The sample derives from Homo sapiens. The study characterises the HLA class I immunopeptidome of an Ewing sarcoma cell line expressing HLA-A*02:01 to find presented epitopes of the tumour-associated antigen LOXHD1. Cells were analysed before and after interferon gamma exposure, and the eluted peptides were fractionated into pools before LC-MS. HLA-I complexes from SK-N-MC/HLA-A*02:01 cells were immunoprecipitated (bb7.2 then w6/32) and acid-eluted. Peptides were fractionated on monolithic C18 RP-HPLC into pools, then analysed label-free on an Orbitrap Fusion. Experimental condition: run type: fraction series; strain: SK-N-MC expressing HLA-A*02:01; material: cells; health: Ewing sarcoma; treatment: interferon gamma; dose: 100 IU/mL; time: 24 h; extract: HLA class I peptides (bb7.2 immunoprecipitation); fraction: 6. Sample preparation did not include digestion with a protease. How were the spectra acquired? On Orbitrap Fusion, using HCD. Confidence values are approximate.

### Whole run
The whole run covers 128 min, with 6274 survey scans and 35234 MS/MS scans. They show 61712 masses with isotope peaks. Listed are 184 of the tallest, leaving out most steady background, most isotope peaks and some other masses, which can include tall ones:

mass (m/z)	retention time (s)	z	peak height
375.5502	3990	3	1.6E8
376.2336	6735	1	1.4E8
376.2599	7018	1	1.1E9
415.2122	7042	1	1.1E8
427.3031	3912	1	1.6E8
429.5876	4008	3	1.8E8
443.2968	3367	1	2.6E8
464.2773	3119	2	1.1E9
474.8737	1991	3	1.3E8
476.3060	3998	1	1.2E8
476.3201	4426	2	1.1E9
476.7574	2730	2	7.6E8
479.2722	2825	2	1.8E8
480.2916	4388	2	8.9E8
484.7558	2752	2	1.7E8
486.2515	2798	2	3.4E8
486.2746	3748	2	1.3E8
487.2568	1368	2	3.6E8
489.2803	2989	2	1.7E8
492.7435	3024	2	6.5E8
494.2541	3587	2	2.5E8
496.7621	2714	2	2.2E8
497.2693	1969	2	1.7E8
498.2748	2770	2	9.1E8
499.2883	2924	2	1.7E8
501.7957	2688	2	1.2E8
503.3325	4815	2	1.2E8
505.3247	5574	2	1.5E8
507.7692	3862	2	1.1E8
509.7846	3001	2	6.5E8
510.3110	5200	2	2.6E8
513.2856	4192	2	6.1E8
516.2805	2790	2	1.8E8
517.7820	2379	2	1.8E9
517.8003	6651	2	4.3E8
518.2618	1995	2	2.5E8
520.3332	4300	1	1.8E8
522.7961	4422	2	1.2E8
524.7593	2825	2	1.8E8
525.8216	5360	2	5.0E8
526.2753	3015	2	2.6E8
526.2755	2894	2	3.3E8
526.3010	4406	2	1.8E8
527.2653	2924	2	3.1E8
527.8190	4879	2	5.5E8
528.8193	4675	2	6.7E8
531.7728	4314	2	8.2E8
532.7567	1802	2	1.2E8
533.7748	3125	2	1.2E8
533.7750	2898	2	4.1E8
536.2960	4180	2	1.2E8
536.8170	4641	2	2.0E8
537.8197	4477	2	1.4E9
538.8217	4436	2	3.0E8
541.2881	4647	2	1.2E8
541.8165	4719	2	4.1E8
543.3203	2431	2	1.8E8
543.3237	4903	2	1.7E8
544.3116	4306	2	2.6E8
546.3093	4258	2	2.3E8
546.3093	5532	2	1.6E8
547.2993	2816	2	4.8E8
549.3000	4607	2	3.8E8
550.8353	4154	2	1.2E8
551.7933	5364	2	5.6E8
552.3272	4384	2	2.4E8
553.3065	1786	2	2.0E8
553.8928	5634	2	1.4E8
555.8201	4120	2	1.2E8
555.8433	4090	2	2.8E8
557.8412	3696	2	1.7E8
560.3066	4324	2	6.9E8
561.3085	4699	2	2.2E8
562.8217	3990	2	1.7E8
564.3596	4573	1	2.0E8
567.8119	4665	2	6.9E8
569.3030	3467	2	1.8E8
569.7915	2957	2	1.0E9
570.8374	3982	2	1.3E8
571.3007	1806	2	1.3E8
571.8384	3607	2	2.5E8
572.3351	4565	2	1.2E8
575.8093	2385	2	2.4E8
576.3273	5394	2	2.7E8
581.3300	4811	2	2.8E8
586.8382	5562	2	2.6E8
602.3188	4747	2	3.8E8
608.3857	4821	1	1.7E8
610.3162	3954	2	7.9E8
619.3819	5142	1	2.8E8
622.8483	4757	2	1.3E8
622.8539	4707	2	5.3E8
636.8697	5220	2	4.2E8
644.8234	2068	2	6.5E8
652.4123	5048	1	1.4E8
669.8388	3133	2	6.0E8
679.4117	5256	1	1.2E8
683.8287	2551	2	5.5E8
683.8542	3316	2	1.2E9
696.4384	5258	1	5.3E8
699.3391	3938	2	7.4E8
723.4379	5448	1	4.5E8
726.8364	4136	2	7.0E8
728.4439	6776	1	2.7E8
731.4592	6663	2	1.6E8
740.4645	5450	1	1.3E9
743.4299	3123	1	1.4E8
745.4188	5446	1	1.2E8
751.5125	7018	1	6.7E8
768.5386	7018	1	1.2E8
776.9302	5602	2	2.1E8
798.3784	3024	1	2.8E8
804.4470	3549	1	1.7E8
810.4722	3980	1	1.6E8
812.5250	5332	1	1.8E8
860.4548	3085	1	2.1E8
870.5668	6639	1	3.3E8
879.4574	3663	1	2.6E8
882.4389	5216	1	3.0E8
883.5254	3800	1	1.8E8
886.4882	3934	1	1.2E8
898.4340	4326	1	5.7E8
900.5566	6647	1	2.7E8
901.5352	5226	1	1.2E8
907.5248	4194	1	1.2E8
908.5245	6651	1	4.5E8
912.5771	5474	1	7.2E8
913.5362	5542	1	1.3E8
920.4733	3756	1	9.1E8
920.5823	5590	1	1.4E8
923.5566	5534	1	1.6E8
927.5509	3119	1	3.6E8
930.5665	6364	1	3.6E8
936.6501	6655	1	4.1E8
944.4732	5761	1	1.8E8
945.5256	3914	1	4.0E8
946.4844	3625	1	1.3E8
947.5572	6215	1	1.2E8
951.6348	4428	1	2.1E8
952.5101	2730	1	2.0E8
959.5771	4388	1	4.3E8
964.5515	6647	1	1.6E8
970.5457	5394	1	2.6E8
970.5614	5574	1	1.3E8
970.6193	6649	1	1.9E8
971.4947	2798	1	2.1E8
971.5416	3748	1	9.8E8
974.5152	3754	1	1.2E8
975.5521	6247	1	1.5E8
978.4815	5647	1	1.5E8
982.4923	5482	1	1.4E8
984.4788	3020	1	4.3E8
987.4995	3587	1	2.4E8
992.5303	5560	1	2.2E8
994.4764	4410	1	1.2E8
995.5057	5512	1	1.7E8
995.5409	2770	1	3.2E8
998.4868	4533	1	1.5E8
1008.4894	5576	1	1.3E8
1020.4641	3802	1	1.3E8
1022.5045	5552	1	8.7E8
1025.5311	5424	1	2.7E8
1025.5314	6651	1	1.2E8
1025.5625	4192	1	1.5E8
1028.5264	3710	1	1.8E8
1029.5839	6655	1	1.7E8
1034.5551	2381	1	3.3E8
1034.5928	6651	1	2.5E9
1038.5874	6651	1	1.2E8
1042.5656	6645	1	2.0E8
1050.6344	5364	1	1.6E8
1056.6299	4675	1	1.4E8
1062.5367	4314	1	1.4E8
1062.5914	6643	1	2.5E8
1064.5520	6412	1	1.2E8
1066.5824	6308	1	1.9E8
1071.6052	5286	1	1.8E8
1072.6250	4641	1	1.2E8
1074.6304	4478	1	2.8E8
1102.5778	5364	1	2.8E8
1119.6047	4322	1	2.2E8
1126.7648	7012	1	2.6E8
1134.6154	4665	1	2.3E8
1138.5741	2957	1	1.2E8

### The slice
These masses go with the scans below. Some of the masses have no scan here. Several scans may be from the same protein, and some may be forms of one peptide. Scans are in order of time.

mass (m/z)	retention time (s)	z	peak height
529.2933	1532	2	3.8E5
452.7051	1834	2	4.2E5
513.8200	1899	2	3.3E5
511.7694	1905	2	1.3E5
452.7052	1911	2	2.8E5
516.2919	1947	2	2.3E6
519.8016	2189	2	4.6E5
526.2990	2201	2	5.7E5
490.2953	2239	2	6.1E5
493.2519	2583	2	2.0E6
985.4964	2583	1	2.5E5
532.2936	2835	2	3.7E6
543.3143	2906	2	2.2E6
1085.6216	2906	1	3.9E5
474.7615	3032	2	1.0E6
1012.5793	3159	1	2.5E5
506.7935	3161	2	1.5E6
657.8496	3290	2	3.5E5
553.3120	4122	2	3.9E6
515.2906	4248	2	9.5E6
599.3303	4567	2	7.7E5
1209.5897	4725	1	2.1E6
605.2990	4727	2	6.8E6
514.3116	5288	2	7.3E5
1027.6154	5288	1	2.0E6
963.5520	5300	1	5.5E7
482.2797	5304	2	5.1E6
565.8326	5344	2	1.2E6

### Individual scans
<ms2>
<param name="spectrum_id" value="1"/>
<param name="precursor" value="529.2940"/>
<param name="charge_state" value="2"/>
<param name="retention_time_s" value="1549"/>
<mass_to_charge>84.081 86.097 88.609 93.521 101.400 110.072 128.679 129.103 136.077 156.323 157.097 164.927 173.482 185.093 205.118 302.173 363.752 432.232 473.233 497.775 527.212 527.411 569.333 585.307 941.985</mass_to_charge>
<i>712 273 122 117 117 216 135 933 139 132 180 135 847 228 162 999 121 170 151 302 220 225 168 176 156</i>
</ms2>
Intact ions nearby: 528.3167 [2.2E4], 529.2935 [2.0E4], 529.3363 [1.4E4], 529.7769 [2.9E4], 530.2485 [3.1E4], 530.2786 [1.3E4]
Possible identities: unknown

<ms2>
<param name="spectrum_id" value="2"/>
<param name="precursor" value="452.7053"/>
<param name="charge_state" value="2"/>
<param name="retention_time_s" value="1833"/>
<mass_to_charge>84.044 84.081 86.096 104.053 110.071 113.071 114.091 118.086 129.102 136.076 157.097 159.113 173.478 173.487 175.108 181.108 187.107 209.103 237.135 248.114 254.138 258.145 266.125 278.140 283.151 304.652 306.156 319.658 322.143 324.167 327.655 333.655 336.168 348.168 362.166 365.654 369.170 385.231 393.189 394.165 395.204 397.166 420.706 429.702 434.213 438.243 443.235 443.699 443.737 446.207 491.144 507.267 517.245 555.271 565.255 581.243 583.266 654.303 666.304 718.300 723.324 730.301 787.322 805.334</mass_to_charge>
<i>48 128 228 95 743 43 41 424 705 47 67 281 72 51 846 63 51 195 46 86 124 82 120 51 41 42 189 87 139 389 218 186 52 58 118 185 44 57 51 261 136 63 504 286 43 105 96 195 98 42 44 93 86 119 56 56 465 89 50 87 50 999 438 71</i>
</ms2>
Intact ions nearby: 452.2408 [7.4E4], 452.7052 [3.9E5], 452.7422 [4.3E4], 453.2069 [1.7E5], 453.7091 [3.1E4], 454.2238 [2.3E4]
Possible identities:
1. SVHAGMM(ox)GV - 99%
Labelled peaks: {"104.053": "Imm-M", "110.071": "Imm-H", "118.086": "y1", "157.097": "y2-H2O", "159.113": "a2", "175.108": "y2", "181.108": "int HA-CO", "187.107": "b2", "209.103": "int HA", "237.135": "int VH", "258.145": "y3-CH4SO", "266.125": "int HAG", "306.156": "b3-H2O", "322.143": "y3", "324.167": "b3", "365.654": "b7 2+", "394.165": "b8 2+", "395.204": "b4", "397.166": "int HAGM", "420.706": "p-CH4SO 2+", "434.213": "b5-H2O", "443.699": "p-H2O 2+", "446.207": "y5-CH4SO", "517.245": "y6-CH4SO", "555.271": "a6", "565.255": "b6-H2O", "581.243": "y6", "583.266": "b6", "654.303": "y7-CH4SO", "666.304": "b7-CH4SO", "718.300": "y7", "723.324": "b8-CH4SO", "730.301": "b7", "787.322": "b8"}

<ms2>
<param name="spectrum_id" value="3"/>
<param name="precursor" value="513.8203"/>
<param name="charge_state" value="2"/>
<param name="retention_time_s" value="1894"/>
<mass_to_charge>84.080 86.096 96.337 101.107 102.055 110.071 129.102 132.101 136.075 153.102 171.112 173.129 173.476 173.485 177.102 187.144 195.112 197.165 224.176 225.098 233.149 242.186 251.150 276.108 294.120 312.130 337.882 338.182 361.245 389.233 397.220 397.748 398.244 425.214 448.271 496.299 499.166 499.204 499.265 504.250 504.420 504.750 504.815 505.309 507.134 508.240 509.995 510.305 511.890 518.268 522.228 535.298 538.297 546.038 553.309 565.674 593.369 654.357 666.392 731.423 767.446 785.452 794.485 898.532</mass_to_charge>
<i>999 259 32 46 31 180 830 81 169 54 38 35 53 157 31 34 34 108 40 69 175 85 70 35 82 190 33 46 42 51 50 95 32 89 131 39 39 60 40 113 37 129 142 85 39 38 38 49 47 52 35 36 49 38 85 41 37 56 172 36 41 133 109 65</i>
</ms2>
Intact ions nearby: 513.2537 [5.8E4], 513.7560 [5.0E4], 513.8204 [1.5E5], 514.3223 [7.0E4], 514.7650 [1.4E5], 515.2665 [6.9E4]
Possible identities:
1. KLSSHLKTL - 99%
Labelled peaks: {"84.080": "Imm-K-NH3", "86.096": "Imm-L/I", "101.107": "a1", "110.071": "Imm-H", "132.101": "y1", "224.176": "b2-H2O", "233.149": "y2", "242.186": "b2", "294.120": "int SSH-H2O", "312.130": "int SSH", "338.182": "int SHL", "361.245": "y3", "389.233": "b7-NH3 2+", "397.748": "b7 2+", "398.244": "b4-H2O", "425.214": "int LSSH", "448.271": "b8 2+", "504.815": "p-H2O 2+", "505.309": "p-NH3 2+", "535.298": "b5-H2O", "553.309": "b5", "666.392": "b6", "767.446": "y7-H2O", "785.452": "y7", "794.485": "b7", "898.532": "y8"}

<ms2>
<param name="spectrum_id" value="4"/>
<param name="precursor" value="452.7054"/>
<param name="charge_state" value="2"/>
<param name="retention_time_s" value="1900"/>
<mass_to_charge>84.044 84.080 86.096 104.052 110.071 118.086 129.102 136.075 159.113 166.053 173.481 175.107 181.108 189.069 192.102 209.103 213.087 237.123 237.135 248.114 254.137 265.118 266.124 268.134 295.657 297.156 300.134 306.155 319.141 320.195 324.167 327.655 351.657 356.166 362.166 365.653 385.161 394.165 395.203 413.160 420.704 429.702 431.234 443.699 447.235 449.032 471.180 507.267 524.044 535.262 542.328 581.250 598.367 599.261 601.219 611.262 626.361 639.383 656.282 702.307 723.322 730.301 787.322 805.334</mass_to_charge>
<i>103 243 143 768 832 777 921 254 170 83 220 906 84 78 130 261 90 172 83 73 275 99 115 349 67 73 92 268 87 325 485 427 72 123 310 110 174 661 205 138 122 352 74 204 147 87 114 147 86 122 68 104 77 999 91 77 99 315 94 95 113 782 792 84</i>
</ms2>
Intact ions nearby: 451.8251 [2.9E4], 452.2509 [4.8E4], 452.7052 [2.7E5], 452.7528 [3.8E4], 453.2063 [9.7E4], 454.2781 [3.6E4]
The same precursor as scan 2. A modification may sit on another residue here, which would move the fragments between the two sites. Shared peaks include that scan's b3, b4, b7, b7 2+, b8, b8 2+, y1 and y2.
Possible identities:
1. SVHAGM(ox)MGV - 98%
Labelled peaks: {"104.052": "Imm-M", "110.071": "Imm-H", "118.086": "y1", "159.113": "a2", "175.107": "y2", "181.108": "int HA-CO", "189.069": "int MG", "209.103": "int HA", "237.135": "int VH", "266.124": "int HAG", "300.134": "b6 2+", "306.155": "b3-H2O", "324.167": "b3", "365.653": "b7 2+", "385.161": "b8-H2O 2+", "394.165": "b8 2+", "395.203": "b4", "413.160": "int HAGM(ox)", "420.704": "p-CH4SO 2+", "443.699": "p-H2O 2+", "535.262": "b6-CH4SO", "599.261": "b6", "702.307": "a7", "723.322": "b8-CH4SO", "730.301": "b7", "787.322": "b8"}

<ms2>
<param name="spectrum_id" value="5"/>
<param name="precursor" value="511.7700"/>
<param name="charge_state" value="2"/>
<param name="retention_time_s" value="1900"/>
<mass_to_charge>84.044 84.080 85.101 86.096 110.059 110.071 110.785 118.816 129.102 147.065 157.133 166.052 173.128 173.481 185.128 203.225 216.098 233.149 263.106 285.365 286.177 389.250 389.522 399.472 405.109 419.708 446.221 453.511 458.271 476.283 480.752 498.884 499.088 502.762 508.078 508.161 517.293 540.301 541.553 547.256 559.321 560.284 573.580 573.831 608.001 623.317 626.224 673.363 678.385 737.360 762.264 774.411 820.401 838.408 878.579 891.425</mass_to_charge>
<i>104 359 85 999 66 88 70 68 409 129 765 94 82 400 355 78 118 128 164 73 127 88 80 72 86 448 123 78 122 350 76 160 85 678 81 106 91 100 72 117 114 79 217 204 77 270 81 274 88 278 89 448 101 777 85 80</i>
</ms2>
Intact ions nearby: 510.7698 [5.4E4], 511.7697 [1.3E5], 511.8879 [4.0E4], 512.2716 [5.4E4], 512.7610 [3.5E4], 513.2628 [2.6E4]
Possible identities:
1. ALTNM(ox)SRTL - 99%
Labelled peaks: {"86.096": "Imm-L/I", "157.133": "a2", "185.128": "b2", "216.098": "int TN", "233.149": "y2", "286.177": "b3", "389.250": "y3", "419.708": "y7 2+", "446.221": "b8 2+", "458.271": "y4-H2O", "476.283": "y4", "502.762": "p-H2O 2+", "547.256": "b5", "559.321": "y5-CH4SO", "623.317": "y5", "673.363": "y6-CH4SO", "737.360": "y6", "774.411": "y7-CH4SO", "820.401": "y7-H2O", "838.408": "y7"}

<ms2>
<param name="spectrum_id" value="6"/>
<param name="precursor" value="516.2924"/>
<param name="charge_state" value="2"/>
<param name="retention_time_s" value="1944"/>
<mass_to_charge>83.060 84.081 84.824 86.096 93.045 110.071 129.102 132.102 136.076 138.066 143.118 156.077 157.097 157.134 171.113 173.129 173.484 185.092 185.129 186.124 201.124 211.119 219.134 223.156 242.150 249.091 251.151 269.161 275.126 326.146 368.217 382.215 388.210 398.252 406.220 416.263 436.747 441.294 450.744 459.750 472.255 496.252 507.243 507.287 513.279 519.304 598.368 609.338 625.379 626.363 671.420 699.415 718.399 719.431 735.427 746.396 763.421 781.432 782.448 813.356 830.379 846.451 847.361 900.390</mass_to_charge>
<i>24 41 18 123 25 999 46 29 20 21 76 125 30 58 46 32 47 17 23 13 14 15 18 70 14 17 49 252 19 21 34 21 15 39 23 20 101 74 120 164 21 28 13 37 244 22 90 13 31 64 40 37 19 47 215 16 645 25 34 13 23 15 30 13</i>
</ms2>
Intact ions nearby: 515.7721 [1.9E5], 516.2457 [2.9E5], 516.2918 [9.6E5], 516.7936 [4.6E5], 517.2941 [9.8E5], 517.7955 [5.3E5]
Possible identities:
1. GLARDIHHI - 99%
Labelled peaks: {"86.096": "Imm-L/I", "110.071": "Imm-H", "132.102": "y1", "143.118": "a2", "157.134": "int LA-CO", "171.113": "b2", "185.129": "int LA", "242.150": "b3", "251.151": "y2-H2O", "269.161": "y2", "275.126": "int HH", "382.215": "b7 2+", "388.210": "y3-H2O", "398.252": "b4", "406.220": "y3", "450.744": "b8 2+", "496.252": "b5-NH3", "507.287": "p-H2O 2+", "513.279": "b5", "519.304": "y4", "598.368": "a6", "609.338": "b6-NH3", "626.363": "b6", "735.427": "a7", "746.396": "b7-NH3", "763.421": "b7"}

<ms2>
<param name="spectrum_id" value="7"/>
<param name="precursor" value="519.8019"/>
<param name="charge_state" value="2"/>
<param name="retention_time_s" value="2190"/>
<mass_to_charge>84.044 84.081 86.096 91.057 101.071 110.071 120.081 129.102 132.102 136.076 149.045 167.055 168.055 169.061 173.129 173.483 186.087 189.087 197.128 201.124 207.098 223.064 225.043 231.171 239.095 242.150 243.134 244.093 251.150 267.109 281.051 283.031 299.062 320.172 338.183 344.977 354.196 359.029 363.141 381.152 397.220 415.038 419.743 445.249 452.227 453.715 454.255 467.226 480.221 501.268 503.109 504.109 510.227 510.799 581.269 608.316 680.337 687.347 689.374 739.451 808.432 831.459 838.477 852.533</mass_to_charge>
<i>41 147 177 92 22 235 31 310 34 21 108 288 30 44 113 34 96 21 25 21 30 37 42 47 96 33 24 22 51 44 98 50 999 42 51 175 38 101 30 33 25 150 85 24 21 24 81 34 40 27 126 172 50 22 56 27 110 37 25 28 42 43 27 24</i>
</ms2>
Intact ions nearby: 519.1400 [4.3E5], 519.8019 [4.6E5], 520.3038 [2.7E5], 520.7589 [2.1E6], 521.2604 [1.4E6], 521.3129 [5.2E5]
Possible identities:
1. SIHENVKVL - 99%
Labelled peaks: {"84.044": "Imm-E-H2O", "84.081": "Imm-K-NH3", "86.096": "Imm-L/I", "110.071": "Imm-H", "132.102": "y1", "173.129": "a2", "201.124": "b2", "231.171": "y2", "320.172": "b3-H2O", "338.183": "b3", "363.141": "int HEN-H2O", "381.152": "int HEN", "419.743": "y7 2+", "445.249": "b8-H2O 2+", "454.255": "b8 2+", "467.226": "b4", "480.221": "int HENV", "510.799": "p-H2O 2+", "581.269": "b5", "680.337": "b6", "808.432": "b7", "838.477": "y7"}

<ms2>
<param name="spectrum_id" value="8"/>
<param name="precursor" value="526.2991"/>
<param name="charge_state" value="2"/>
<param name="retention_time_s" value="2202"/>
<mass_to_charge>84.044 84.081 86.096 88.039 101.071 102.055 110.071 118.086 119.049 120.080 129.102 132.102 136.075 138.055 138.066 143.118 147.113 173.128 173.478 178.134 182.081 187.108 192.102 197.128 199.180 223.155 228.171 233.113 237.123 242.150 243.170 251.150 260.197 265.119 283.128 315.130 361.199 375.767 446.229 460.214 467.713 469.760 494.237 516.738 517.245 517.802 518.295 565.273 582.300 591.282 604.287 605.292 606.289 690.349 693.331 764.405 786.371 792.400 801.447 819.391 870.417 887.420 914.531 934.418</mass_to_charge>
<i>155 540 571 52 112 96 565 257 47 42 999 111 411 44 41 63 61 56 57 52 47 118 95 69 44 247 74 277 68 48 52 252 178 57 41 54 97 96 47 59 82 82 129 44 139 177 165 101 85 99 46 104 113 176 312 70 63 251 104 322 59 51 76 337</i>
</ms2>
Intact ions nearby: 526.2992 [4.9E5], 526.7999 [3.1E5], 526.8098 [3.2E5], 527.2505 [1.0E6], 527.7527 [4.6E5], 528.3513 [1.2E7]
Possible identities:
1. HLQDAQVKL - 99%
Labelled peaks: {"84.044": "Imm-Q-NH3", "84.081": "Imm-K-NH3", "86.096": "Imm-L/I", "88.039": "Imm-D", "101.071": "Imm-Q", "110.071": "Imm-H", "132.102": "y1", "223.155": "a2", "243.170": "y2-NH3", "251.150": "b2", "260.197": "y2", "315.130": "int QDA", "361.199": "b3-H2O", "494.237": "b4", "565.273": "b5", "693.331": "b6", "764.405": "a7", "792.400": "b7", "801.447": "y7", "914.531": "y8"}
Probable second peptide in the scan: KLM(ox)SDVEDV, charge 2, m/z 526.25; its peaks: y1 118.086, y2 233.113, b5 591.282, b6 690.349, b7 819.391, b8 934.418

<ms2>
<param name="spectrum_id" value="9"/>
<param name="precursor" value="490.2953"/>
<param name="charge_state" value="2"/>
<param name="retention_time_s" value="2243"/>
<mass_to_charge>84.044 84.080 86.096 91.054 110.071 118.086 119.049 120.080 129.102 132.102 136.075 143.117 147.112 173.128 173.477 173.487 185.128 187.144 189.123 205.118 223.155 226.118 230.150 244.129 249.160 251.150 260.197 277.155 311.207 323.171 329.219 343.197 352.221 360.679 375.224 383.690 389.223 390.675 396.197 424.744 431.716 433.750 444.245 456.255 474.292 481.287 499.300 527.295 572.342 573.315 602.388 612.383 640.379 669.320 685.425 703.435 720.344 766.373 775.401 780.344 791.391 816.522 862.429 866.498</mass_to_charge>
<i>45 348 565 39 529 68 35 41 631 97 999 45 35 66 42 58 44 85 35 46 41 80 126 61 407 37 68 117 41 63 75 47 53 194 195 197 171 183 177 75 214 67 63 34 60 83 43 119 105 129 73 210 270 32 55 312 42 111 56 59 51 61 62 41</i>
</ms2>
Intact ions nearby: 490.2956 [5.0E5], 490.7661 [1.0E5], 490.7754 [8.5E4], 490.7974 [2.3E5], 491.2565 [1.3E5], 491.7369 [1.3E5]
Possible identities:
1. YLTKVDKL - 99%
Labelled peaks: {"84.080": "Imm-K-NH3", "86.096": "Imm-L/I", "132.102": "y1", "136.075": "Imm-Y", "249.160": "a2", "260.197": "y2", "277.155": "b2", "311.207": "int TKV-H2O", "329.219": "int TKV", "343.197": "int KVD", "352.221": "y6 2+", "375.224": "y3", "424.744": "b7 2+", "444.245": "int TKVD", "474.292": "y4", "481.287": "p-H2O 2+", "602.388": "y5", "685.425": "y6-H2O", "703.435": "y6", "816.522": "y7"}

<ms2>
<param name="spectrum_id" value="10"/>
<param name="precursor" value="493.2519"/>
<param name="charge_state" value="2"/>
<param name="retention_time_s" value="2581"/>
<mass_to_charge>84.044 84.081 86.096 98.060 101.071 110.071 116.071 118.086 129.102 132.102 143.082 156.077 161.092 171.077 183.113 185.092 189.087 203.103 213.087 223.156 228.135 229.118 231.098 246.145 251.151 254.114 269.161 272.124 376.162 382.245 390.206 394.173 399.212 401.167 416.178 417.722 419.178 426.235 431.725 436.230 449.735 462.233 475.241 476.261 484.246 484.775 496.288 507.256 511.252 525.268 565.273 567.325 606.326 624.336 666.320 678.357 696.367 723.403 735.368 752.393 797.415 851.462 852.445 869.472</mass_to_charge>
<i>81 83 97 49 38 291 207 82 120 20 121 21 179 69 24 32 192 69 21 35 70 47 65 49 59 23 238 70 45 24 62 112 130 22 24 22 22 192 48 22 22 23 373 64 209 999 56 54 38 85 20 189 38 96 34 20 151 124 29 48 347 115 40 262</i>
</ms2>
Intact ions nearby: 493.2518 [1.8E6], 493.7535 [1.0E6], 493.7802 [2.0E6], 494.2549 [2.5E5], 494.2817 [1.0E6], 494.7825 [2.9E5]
Possible identities:
1. STTEANIHL - 99%
Labelled peaks: {"84.044": "Imm-E-H2O", "86.096": "Imm-L/I", "110.071": "Imm-H", "132.102": "y1", "161.092": "a2", "171.077": "b2-H2O", "189.087": "b2", "251.151": "y2-H2O", "269.161": "y2", "272.124": "b3-H2O", "382.245": "y3", "390.206": "y7-H2O 2+", "399.212": "y7 2+", "401.167": "b4-H2O", "416.178": "int TEAN", "419.178": "b4", "436.230": "int ANIH", "449.735": "y8 2+", "484.246": "p-H2O 2+", "496.288": "y4", "567.325": "y5", "678.357": "y6-H2O", "696.367": "y6", "797.415": "y7"}

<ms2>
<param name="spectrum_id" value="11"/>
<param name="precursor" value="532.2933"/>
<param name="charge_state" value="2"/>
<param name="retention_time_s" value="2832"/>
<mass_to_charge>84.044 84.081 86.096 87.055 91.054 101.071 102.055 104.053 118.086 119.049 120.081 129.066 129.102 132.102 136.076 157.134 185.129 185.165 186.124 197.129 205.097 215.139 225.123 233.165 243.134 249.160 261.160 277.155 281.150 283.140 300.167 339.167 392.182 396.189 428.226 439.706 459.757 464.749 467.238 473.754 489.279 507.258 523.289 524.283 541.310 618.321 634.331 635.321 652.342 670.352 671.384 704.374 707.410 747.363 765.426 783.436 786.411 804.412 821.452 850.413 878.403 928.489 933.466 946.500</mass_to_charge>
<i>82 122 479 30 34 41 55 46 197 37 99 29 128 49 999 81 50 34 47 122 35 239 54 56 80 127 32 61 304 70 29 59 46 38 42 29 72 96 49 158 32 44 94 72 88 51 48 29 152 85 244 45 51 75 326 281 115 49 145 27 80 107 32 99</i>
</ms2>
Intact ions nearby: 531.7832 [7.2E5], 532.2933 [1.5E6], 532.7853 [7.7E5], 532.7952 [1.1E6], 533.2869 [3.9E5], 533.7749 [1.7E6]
Possible identities:
1. ELNGKQIYV - 99%
Labelled peaks: {"84.044": "Imm-E-H2O", "84.081": "Imm-K-NH3", "86.096": "Imm-L/I", "87.055": "Imm-N", "101.071": "Imm-Q", "102.055": "a1", "118.086": "y1", "136.076": "Imm-Y", "186.124": "int GK", "215.139": "a2", "225.123": "b2-H2O", "243.134": "b2", "249.160": "int IY-CO", "277.155": "int IY", "281.150": "y2", "300.167": "int NGK", "339.167": "b3-H2O", "396.189": "b4-H2O", "428.226": "int NGKQ", "464.749": "b8-H2O 2+", "473.754": "b8 2+", "523.289": "p-H2O 2+", "524.283": "b5-H2O", "652.342": "b6-H2O", "670.352": "b6", "707.410": "y6", "765.426": "b7-H2O", "783.436": "b7", "821.452": "y7", "928.489": "b8-H2O", "946.500": "b8"}
Probable second peptide in the scan: ALMEELNRS, charge 2, m/z 531.77; its peaks: b2 185.129, y4 489.279, y5 618.321, y6 747.363, y7 878.403

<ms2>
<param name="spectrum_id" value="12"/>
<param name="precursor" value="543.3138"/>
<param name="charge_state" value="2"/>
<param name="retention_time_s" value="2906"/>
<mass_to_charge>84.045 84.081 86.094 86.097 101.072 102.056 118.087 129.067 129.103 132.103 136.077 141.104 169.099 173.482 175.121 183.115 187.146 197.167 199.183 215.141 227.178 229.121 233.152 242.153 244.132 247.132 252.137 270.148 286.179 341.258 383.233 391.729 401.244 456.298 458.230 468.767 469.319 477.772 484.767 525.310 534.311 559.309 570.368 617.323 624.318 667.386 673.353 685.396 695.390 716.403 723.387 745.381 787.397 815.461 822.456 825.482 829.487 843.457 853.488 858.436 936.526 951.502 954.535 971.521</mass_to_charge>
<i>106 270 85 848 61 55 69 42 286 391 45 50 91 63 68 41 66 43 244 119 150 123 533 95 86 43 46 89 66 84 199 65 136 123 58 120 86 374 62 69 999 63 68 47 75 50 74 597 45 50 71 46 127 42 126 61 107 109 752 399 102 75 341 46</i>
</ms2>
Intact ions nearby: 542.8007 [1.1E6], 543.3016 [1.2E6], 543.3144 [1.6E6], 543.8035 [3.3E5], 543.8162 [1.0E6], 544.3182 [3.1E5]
Possible identities:
1. KVLQTDPATL - 99%
Labelled peaks: {"84.045": "Imm-Q-NH3", "84.081": "Imm-K-NH3", "86.097": "Imm-L/I", "101.072": "Imm-Q", "132.103": "y1", "141.104": "int PA-CO", "169.099": "int PA", "215.141": "y2-H2O", "233.152": "y2", "242.153": "int LQ", "252.137": "int PAT-H2O", "270.148": "int PAT", "286.179": "y3-H2O", "341.258": "b3", "383.233": "y4-H2O", "391.729": "b7 2+", "401.244": "y4", "458.230": "int LQTD", "468.767": "b9-H2O 2+", "469.319": "b4", "477.772": "b9 2+", "534.311": "p-H2O 2+", "570.368": "b5", "617.323": "y6", "667.386": "b6-H2O", "685.396": "b6", "745.381": "y7", "853.488": "b8", "936.526": "b9-H2O", "954.535": "b9"}

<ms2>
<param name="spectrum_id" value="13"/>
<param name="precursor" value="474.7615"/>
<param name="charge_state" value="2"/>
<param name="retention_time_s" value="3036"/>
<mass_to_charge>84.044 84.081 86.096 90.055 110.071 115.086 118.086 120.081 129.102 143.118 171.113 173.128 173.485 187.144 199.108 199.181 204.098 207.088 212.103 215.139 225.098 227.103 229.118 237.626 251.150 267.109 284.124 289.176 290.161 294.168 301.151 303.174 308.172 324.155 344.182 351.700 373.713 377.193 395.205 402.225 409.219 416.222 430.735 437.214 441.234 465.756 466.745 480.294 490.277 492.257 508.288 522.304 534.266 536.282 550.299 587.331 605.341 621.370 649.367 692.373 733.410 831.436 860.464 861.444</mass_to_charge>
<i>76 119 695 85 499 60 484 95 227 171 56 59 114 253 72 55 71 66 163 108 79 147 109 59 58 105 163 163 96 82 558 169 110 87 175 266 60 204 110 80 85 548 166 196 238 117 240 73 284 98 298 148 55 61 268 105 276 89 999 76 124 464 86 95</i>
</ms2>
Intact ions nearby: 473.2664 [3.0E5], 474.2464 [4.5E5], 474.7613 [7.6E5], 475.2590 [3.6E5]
Possible identities:
1. GLHSLPPEV - 99%
Labelled peaks: {"84.044": "Imm-E-H2O", "86.096": "Imm-L/I", "110.071": "Imm-H", "118.086": "y1", "143.118": "a2", "171.113": "b2", "199.108": "int PE-CO", "207.088": "int HS-H2O", "225.098": "int HS", "227.103": "int PE", "229.118": "y2-H2O", "251.150": "int LH", "290.161": "b3-H2O", "294.168": "b6-H2O 2+", "303.174": "b6 2+", "308.172": "b3", "324.155": "int PPE", "344.182": "y3", "351.700": "b7 2+", "377.193": "b4-H2O", "395.205": "b4", "416.222": "b8 2+", "441.234": "y4", "465.756": "p-H2O 2+", "480.294": "a5", "490.277": "b5-H2O", "508.288": "b5", "587.331": "b6-H2O", "605.341": "b6", "831.436": "b8"}

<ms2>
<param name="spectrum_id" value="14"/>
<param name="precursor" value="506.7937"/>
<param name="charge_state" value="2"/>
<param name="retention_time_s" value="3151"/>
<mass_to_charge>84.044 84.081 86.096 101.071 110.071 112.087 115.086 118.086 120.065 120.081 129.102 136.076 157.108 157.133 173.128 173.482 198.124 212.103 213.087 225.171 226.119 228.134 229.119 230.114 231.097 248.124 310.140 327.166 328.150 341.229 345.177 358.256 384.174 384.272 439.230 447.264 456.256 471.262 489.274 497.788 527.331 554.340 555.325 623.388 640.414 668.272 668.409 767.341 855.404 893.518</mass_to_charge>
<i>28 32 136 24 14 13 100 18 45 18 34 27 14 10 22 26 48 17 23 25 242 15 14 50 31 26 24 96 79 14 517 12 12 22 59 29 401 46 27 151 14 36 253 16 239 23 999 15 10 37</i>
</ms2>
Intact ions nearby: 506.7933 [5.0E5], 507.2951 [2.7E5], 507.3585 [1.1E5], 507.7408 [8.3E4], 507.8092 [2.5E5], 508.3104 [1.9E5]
Possible identities:
1. RIADVIPQT - 99%
Labelled peaks: {"84.044": "Imm-Q-NH3", "86.096": "Imm-L/I", "101.071": "Imm-Q", "112.087": "Imm-R-NH3", "120.065": "y1", "198.124": "int PQ-CO", "226.119": "int PQ", "230.114": "y2-H2O", "231.097": "y2-NH3", "248.124": "y2", "327.166": "y3-H2O", "328.150": "y3-NH3", "341.229": "b3", "345.177": "y3", "439.230": "b4-NH3", "447.264": "b8 2+", "456.256": "b4", "497.788": "p-H2O 2+", "527.331": "a5", "555.325": "b5", "640.414": "a6", "668.409": "b6", "893.518": "b8"}

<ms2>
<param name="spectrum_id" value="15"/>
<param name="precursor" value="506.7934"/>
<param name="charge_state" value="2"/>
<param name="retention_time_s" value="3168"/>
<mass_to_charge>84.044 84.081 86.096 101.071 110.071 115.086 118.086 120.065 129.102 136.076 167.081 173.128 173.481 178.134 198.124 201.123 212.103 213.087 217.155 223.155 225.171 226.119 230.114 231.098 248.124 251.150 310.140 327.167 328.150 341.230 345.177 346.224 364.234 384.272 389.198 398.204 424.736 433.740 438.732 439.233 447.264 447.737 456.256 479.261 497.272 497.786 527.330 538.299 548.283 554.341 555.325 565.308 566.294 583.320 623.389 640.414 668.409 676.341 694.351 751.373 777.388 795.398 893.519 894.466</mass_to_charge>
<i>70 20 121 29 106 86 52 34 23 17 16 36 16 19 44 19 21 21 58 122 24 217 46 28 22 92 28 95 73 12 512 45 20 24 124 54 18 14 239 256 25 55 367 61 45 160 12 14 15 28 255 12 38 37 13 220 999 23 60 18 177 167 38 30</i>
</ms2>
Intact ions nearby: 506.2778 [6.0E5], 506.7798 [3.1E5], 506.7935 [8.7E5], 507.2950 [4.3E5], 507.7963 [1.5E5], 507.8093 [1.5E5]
The same precursor as scan 14 and at about the same time. Recurring here: scan 14's b4, b5, b6, b8, b8 2+, y1, y2 and y3.
Possible identities:
1. RIADVIPQT - 99%
Labelled peaks: {"84.044": "Imm-Q-NH3", "86.096": "Imm-L/I", "101.071": "Imm-Q", "120.065": "y1", "198.124": "int PQ-CO", "226.119": "int PQ", "230.114": "y2-H2O", "231.098": "y2-NH3", "248.124": "y2", "327.167": "y3-H2O", "328.150": "y3-NH3", "341.230": "b3", "345.177": "y3", "439.233": "b4-NH3", "447.264": "b8 2+", "456.256": "b4", "497.786": "p-H2O 2+", "527.330": "a5", "538.299": "b5-NH3", "555.325": "b5", "640.414": "a6", "668.409": "b6", "893.519": "b8"}
Probable second peptide in the scan: HILDSQTVV, charge 2, m/z 506.28; its peaks: y1 118.086, y2 217.155, b2 251.150, b3 364.234, b4 479.261, b5 566.294, b6 694.351, b7 795.398, b8 894.466

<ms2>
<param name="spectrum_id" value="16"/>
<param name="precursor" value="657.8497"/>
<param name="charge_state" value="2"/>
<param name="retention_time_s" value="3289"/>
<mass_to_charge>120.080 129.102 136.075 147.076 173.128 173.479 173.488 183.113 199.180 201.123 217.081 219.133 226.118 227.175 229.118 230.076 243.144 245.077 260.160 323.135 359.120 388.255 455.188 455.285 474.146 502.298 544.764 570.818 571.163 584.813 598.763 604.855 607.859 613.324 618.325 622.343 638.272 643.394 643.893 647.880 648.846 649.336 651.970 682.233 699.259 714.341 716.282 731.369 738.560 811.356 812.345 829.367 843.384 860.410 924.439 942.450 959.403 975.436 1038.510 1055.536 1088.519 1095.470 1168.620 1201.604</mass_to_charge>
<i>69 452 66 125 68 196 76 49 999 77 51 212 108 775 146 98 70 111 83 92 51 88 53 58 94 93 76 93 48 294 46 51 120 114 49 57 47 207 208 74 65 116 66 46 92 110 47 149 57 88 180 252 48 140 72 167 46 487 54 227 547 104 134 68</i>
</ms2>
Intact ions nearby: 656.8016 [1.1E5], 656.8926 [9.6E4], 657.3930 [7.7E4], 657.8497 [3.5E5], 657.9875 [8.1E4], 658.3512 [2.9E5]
Possible identities:
1. ILIDENDNKIGA - 99%
Labelled peaks: {"147.076": "y2", "199.180": "a2", "201.123": "int ID-CO", "217.081": "int DE-CO", "227.175": "b2", "229.118": "int ID", "230.076": "int ND", "243.144": "int NK", "245.077": "int DE", "260.160": "y3", "359.120": "int DEN", "388.255": "y4", "455.285": "b4", "474.146": "int DEND", "502.298": "y5", "544.764": "y10 2+", "584.813": "b10 2+", "613.324": "b11 2+", "648.846": "p-H2O 2+", "649.336": "p-NH3 2+", "714.341": "y7-NH3", "731.369": "y7", "843.384": "y8-NH3", "860.410": "y8", "975.436": "y9", "1038.510": "b9-NH3", "1055.536": "b9", "1088.519": "y10", "1168.620": "b10", "1201.604": "y11"}

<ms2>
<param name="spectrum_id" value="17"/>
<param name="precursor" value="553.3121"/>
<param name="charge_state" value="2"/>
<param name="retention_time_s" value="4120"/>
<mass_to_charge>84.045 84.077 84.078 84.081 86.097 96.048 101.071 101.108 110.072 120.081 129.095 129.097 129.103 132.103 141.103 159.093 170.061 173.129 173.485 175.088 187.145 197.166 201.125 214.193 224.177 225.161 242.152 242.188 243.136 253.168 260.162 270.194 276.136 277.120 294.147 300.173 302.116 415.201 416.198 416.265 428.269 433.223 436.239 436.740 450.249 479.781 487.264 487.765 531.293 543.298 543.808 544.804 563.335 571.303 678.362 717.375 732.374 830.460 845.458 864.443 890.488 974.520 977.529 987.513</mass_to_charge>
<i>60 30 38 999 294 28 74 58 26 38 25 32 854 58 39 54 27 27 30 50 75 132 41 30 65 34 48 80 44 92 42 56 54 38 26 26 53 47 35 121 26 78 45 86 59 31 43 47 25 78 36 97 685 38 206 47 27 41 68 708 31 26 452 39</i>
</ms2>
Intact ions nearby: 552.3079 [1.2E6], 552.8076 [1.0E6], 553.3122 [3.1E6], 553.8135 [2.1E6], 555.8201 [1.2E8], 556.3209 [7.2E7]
Possible identities:
1. KLWDIRQF - 75%
2. KIWDLRQF - 25%
These differ only by I and L, which have the same mass.
Labelled peaks (first sequence): {"84.045": "Imm-Q-NH3", "84.081": "Imm-K-NH3", "86.097": "Imm-L/I", "101.071": "Imm-Q", "101.108": "a1", "120.081": "Imm-F", "159.093": "Imm-W", "214.193": "a2", "224.177": "b2-H2O", "225.161": "b2-NH3", "242.188": "b2", "270.194": "int IR", "276.136": "y2-H2O", "277.120": "y2-NH3", "294.147": "y2", "300.173": "int LW", "302.116": "int WD", "415.201": "int LWD", "428.269": "b3", "433.223": "y3-NH3", "450.249": "y3", "543.298": "b4", "544.804": "p-NH3 2+", "563.335": "y4", "571.303": "int WDIR", "678.362": "y5", "864.443": "y6", "977.529": "y7"}

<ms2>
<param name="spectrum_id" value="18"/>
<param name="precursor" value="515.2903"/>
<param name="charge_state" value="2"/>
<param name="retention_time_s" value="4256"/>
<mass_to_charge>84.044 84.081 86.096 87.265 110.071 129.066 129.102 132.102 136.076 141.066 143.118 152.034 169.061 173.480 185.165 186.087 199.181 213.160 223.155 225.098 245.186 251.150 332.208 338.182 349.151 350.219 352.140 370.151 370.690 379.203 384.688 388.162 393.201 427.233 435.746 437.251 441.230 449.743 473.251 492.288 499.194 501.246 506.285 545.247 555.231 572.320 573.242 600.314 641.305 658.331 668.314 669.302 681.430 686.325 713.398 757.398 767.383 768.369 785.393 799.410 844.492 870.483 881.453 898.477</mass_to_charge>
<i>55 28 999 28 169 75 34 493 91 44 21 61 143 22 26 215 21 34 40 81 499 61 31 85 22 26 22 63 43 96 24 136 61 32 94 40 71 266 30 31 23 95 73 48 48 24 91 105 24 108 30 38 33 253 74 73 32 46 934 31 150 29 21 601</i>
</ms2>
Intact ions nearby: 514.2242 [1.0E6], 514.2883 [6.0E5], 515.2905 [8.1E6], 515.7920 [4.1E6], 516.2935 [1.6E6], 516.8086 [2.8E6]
Possible identities:
1. GQYSHLVLL - 99%
Labelled peaks: {"84.044": "Imm-Q-NH3", "86.096": "Imm-L/I", "110.071": "Imm-H", "132.102": "y1", "136.076": "Imm-Y", "169.061": "b2-NH3", "185.165": "int LV-CO", "186.087": "b2", "213.160": "int LV", "223.155": "int HL-CO", "225.098": "int SH", "245.186": "y2", "251.150": "int HL", "338.182": "int SHL", "349.151": "b3", "350.219": "int HLV", "370.151": "int YSH-H2O", "384.688": "b7-NH3 2+", "388.162": "int YSH", "393.201": "b7 2+", "437.251": "int SHLV", "441.230": "b8-NH3 2+", "449.743": "b8 2+", "501.246": "int YSHL", "506.285": "p-H2O 2+", "545.247": "a5", "555.231": "b5-H2O", "573.242": "b5", "658.331": "a6", "668.314": "b6-H2O", "669.302": "b6-NH3", "681.430": "y6", "686.325": "b6", "757.398": "a7", "767.383": "b7-H2O", "768.369": "b7-NH3", "785.393": "b7", "844.492": "y7", "870.483": "a8", "881.453": "b8-NH3", "898.477": "b8"}

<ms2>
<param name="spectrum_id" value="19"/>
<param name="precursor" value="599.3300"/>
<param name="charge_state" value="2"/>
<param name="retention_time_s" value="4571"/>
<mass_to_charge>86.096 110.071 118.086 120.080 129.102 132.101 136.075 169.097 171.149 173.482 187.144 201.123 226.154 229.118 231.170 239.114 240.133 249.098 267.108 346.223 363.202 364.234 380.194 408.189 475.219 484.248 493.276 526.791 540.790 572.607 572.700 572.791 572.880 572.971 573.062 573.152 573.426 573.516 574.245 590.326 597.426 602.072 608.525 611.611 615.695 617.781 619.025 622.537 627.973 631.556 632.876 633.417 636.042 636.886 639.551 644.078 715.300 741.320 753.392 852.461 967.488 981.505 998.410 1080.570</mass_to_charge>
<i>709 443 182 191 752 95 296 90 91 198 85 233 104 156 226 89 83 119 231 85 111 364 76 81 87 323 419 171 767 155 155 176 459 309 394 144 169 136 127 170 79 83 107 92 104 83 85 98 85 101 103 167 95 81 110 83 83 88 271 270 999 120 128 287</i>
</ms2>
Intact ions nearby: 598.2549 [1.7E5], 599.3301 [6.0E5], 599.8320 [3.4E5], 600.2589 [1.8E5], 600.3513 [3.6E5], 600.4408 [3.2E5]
Possible identities:
1. LLHEPYVDLV - 99%
Labelled peaks: {"86.096": "Imm-L/I", "110.071": "Imm-H", "118.086": "y1", "136.075": "Imm-Y", "201.123": "int DL-CO", "229.118": "int DL", "231.170": "y2", "239.114": "int HE-CO", "249.098": "int HE-H2O", "267.108": "int HE", "346.223": "b3-H2O", "364.234": "b3", "380.194": "int LHE", "475.219": "int PYVD", "484.248": "b8 2+", "493.276": "b4", "540.790": "b9 2+", "590.326": "b5", "753.392": "b6", "852.461": "b7", "967.488": "b8", "1080.570": "b9"}

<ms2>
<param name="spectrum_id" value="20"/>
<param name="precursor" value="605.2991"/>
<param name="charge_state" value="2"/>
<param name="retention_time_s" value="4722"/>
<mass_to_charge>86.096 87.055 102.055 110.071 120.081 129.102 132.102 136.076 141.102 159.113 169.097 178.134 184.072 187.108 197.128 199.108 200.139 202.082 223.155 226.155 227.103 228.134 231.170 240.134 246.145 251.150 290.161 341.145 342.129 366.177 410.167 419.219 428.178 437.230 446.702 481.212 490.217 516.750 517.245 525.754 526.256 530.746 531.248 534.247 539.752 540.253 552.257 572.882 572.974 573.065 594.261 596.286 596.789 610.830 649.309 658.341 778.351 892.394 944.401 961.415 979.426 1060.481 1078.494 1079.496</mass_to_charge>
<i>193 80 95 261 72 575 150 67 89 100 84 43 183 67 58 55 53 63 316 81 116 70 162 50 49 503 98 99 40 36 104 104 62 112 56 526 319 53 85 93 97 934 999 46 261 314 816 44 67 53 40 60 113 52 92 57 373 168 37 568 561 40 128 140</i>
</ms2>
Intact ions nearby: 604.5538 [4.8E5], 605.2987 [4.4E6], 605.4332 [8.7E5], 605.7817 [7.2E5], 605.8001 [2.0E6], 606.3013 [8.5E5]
Possible identities:
1. HLWDPENSVL - 99%
Labelled peaks: {"86.096": "Imm-L/I", "87.055": "Imm-N", "102.055": "Imm-E", "110.071": "Imm-H", "132.102": "y1", "159.113": "int SV-CO", "169.097": "int SV-H2O", "184.072": "int NS-H2O", "187.108": "int SV", "199.108": "int PE-CO", "202.082": "int NS", "223.155": "a2", "227.103": "int PE", "231.170": "y2", "251.150": "b2", "341.145": "int PEN", "342.129": "int DPE", "419.219": "b3-H2O", "428.178": "int PENS", "437.230": "b3", "446.702": "b7 2+", "481.212": "b8-H2O 2+", "490.217": "b8 2+", "530.746": "b9-H2O 2+", "531.248": "b9-H2O 2+ iso1", "534.247": "b4-H2O", "539.752": "b9 2+", "540.253": "b9 2+ iso1", "552.257": "b4", "596.789": "p-NH3 2+", "649.309": "b5", "658.341": "y6", "778.351": "b6", "892.394": "b7", "961.415": "b8-H2O", "979.426": "b8", "1060.481": "b9-H2O", "1078.494": "b9", "1079.496": "b9 iso1"}

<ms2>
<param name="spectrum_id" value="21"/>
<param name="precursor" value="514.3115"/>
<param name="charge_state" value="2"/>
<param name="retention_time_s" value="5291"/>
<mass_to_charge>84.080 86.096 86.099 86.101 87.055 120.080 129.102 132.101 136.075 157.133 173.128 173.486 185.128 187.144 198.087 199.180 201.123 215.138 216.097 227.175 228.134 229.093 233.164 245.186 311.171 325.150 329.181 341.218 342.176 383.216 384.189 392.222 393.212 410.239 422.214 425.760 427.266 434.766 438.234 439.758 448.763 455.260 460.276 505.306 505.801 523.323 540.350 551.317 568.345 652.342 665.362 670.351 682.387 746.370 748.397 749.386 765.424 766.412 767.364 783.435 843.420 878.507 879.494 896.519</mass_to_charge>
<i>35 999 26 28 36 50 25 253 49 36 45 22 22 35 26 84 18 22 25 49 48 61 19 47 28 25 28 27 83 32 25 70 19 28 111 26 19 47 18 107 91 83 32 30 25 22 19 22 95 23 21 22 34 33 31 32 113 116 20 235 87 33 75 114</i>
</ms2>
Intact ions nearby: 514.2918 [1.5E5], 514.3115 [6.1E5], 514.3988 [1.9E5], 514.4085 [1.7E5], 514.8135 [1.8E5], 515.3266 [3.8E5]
Possible identities:
1. ILNNINTII - 99%
Labelled peaks: {"86.096": "Imm-L/I", "87.055": "Imm-N", "132.101": "y1", "187.144": "int TI-CO", "198.087": "int NT-H2O", "199.180": "a2", "215.138": "int TI", "216.097": "int NT", "227.175": "b2", "228.134": "int LN", "229.093": "int NN", "245.186": "y2", "311.171": "int INT-H2O", "329.181": "int INT", "341.218": "b3", "342.176": "int LNN", "427.266": "a4", "438.234": "b4-NH3", "455.260": "b4", "460.276": "y4", "505.306": "p-H2O 2+", "505.801": "p-NH3 2+", "540.350": "a5", "551.317": "b5-NH3", "568.345": "b5", "665.362": "b6-NH3", "682.387": "b6", "765.424": "b7-H2O", "766.412": "b7-NH3", "783.435": "b7", "878.507": "b8-H2O", "879.494": "b8-NH3", "896.519": "b8"}

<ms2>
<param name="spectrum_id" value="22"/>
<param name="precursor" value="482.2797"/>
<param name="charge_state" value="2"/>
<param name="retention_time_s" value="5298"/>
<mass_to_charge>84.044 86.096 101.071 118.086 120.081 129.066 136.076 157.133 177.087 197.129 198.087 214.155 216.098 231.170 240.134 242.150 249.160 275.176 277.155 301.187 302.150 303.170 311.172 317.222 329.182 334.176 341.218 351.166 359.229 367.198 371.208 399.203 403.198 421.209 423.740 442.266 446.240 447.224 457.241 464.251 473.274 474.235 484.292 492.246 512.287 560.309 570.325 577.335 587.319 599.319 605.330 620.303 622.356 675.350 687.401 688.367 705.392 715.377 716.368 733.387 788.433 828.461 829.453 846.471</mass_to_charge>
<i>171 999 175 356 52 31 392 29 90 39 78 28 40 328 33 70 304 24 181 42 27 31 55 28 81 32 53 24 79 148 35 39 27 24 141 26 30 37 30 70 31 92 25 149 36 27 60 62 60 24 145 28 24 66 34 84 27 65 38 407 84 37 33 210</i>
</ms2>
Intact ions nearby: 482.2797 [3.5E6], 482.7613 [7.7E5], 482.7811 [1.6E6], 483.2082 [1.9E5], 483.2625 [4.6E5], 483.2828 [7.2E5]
Possible identities:
1. YLGSAIQLV - 99%
Labelled peaks: {"84.044": "Imm-Q-NH3", "86.096": "Imm-L/I", "101.071": "Imm-Q", "118.086": "y1", "136.076": "Imm-Y", "198.087": "int GSA-H2O", "214.155": "int IQ-CO", "216.098": "int GSA", "231.170": "y2", "242.150": "int IQ", "249.160": "a2", "277.155": "b2", "329.182": "int LGSA", "334.176": "b3", "341.218": "y3-H2O", "359.229": "y3", "403.198": "b4-H2O", "421.209": "b4", "464.251": "a5", "473.274": "p-H2O 2+", "474.235": "b5-H2O", "492.246": "b5", "577.335": "a6", "587.319": "b6-H2O", "605.330": "b6", "687.401": "y7", "705.392": "a7", "715.377": "b7-H2O", "716.368": "b7-NH3", "733.387": "b7", "828.461": "b8-H2O", "829.453": "b8-NH3", "846.471": "b8"}

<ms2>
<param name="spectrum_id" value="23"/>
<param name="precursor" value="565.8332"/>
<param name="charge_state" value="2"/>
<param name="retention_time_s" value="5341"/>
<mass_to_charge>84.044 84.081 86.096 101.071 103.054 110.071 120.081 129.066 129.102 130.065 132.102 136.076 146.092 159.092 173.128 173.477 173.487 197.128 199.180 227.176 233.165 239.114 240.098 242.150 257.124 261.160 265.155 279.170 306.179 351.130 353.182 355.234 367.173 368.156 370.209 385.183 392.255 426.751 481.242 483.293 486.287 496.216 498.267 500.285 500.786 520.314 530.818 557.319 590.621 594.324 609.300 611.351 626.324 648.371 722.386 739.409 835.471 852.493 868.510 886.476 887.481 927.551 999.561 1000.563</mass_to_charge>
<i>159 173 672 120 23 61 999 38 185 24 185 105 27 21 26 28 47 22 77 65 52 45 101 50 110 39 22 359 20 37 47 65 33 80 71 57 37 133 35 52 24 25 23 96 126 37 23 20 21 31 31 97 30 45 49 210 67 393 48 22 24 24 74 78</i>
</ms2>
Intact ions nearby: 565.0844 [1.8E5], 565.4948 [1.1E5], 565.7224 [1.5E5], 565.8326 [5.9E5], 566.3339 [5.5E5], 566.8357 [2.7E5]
Possible identities:
1. ILQQQQLFL - 60%
2. LLQQQQLFL - 35%
These differ only by I and L, which have the same mass.
Labelled peaks (first sequence): {"84.044": "Imm-Q-NH3", "86.096": "Imm-L/I", "101.071": "Imm-Q", "120.081": "Imm-F", "132.102": "y1", "199.180": "a2", "227.176": "b2", "242.150": "int LQ", "257.124": "int QQ", "261.160": "y2-H2O", "279.170": "y2", "355.234": "b3", "370.209": "int LQQ", "385.183": "int QQQ", "392.255": "y3", "483.293": "b4", "498.267": "int LQQQ", "520.314": "y4", "557.319": "p-NH3 2+", "594.324": "b5-NH3", "611.351": "b5", "648.371": "y5", "722.386": "b6-NH3", "739.409": "b6", "835.471": "b7-NH3", "852.493": "b7", "999.561": "b8", "1000.563": "b8 iso1"}

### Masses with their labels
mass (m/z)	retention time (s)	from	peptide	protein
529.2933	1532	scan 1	unknown	-
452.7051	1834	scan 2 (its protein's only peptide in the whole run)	SVHAGMM(ox)GV	EBF1 (rests on one peptide)
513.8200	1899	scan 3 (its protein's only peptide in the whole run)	KLSSHLKTL	TANC2 (rests on one peptide)
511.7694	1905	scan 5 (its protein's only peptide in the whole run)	ALTNM(ox)SRTL	POLDIP3 (rests on one peptide)
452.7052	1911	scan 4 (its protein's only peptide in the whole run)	SVHAGM(ox)MGV	EBF1 (rests on one peptide)
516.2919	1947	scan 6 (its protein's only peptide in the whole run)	GLARDIHHI	FGFR1 (rests on one peptide)
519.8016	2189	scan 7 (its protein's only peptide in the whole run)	SIHENVKVL	NUP58 (rests on one peptide)
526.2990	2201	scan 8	HLQDAQVKL	XPO1
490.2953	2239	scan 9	YLTKVDKL	CLTC
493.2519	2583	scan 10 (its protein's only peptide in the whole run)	STTEANIHL	KIAA0753 (rests on one peptide)
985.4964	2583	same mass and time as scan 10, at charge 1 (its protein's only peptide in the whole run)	STTEANIHL	KIAA0753 (rests on one peptide)
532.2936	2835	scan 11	ELNGKQIYV	PABPC1 (or a close relative)
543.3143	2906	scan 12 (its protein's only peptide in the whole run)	KVLQTDPATL	COMMD2 (rests on one peptide)
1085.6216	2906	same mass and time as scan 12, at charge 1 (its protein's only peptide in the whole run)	KVLQTDPATL	COMMD2 (rests on one peptide)
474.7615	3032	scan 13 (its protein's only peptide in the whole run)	GLHSLPPEV	LRRC8E (rests on one peptide)
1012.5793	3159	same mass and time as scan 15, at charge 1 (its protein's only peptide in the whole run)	RIADVIPQT	DCLRE1A (rests on one peptide)
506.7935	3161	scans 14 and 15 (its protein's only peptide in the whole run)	RIADVIPQT	DCLRE1A (rests on one peptide)
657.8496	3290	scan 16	ILIDENDNKIGA	IDI1
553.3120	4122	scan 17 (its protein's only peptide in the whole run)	KLWDIRQF (I or L uncertain)	WDR70 (or a close relative) (rests on one peptide)
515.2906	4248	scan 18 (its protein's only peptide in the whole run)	GQYSHLVLL	PUM3 (rests on one peptide)
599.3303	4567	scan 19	LLHEPYVDLV	STC2
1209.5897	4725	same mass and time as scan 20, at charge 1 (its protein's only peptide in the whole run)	HLWDPENSVL	FANCL (rests on one peptide)
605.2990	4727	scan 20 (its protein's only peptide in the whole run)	HLWDPENSVL	FANCL (rests on one peptide)
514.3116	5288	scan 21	ILNNINTII	XPO1
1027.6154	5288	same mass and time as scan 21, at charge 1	ILNNINTII	XPO1
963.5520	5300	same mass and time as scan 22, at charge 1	YLGSAIQLV	NOC2L
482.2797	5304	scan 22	YLGSAIQLV	NOC2L
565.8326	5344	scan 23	ILQQQQLFL (I or L uncertain)	MRTFA (or a close relative)

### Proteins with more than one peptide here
- Scans 8 and 21: 2 peptides of Exportin-1 (XPO1, O14980). These scans cover residues 614-622 and 988-996 of its 1071 residues.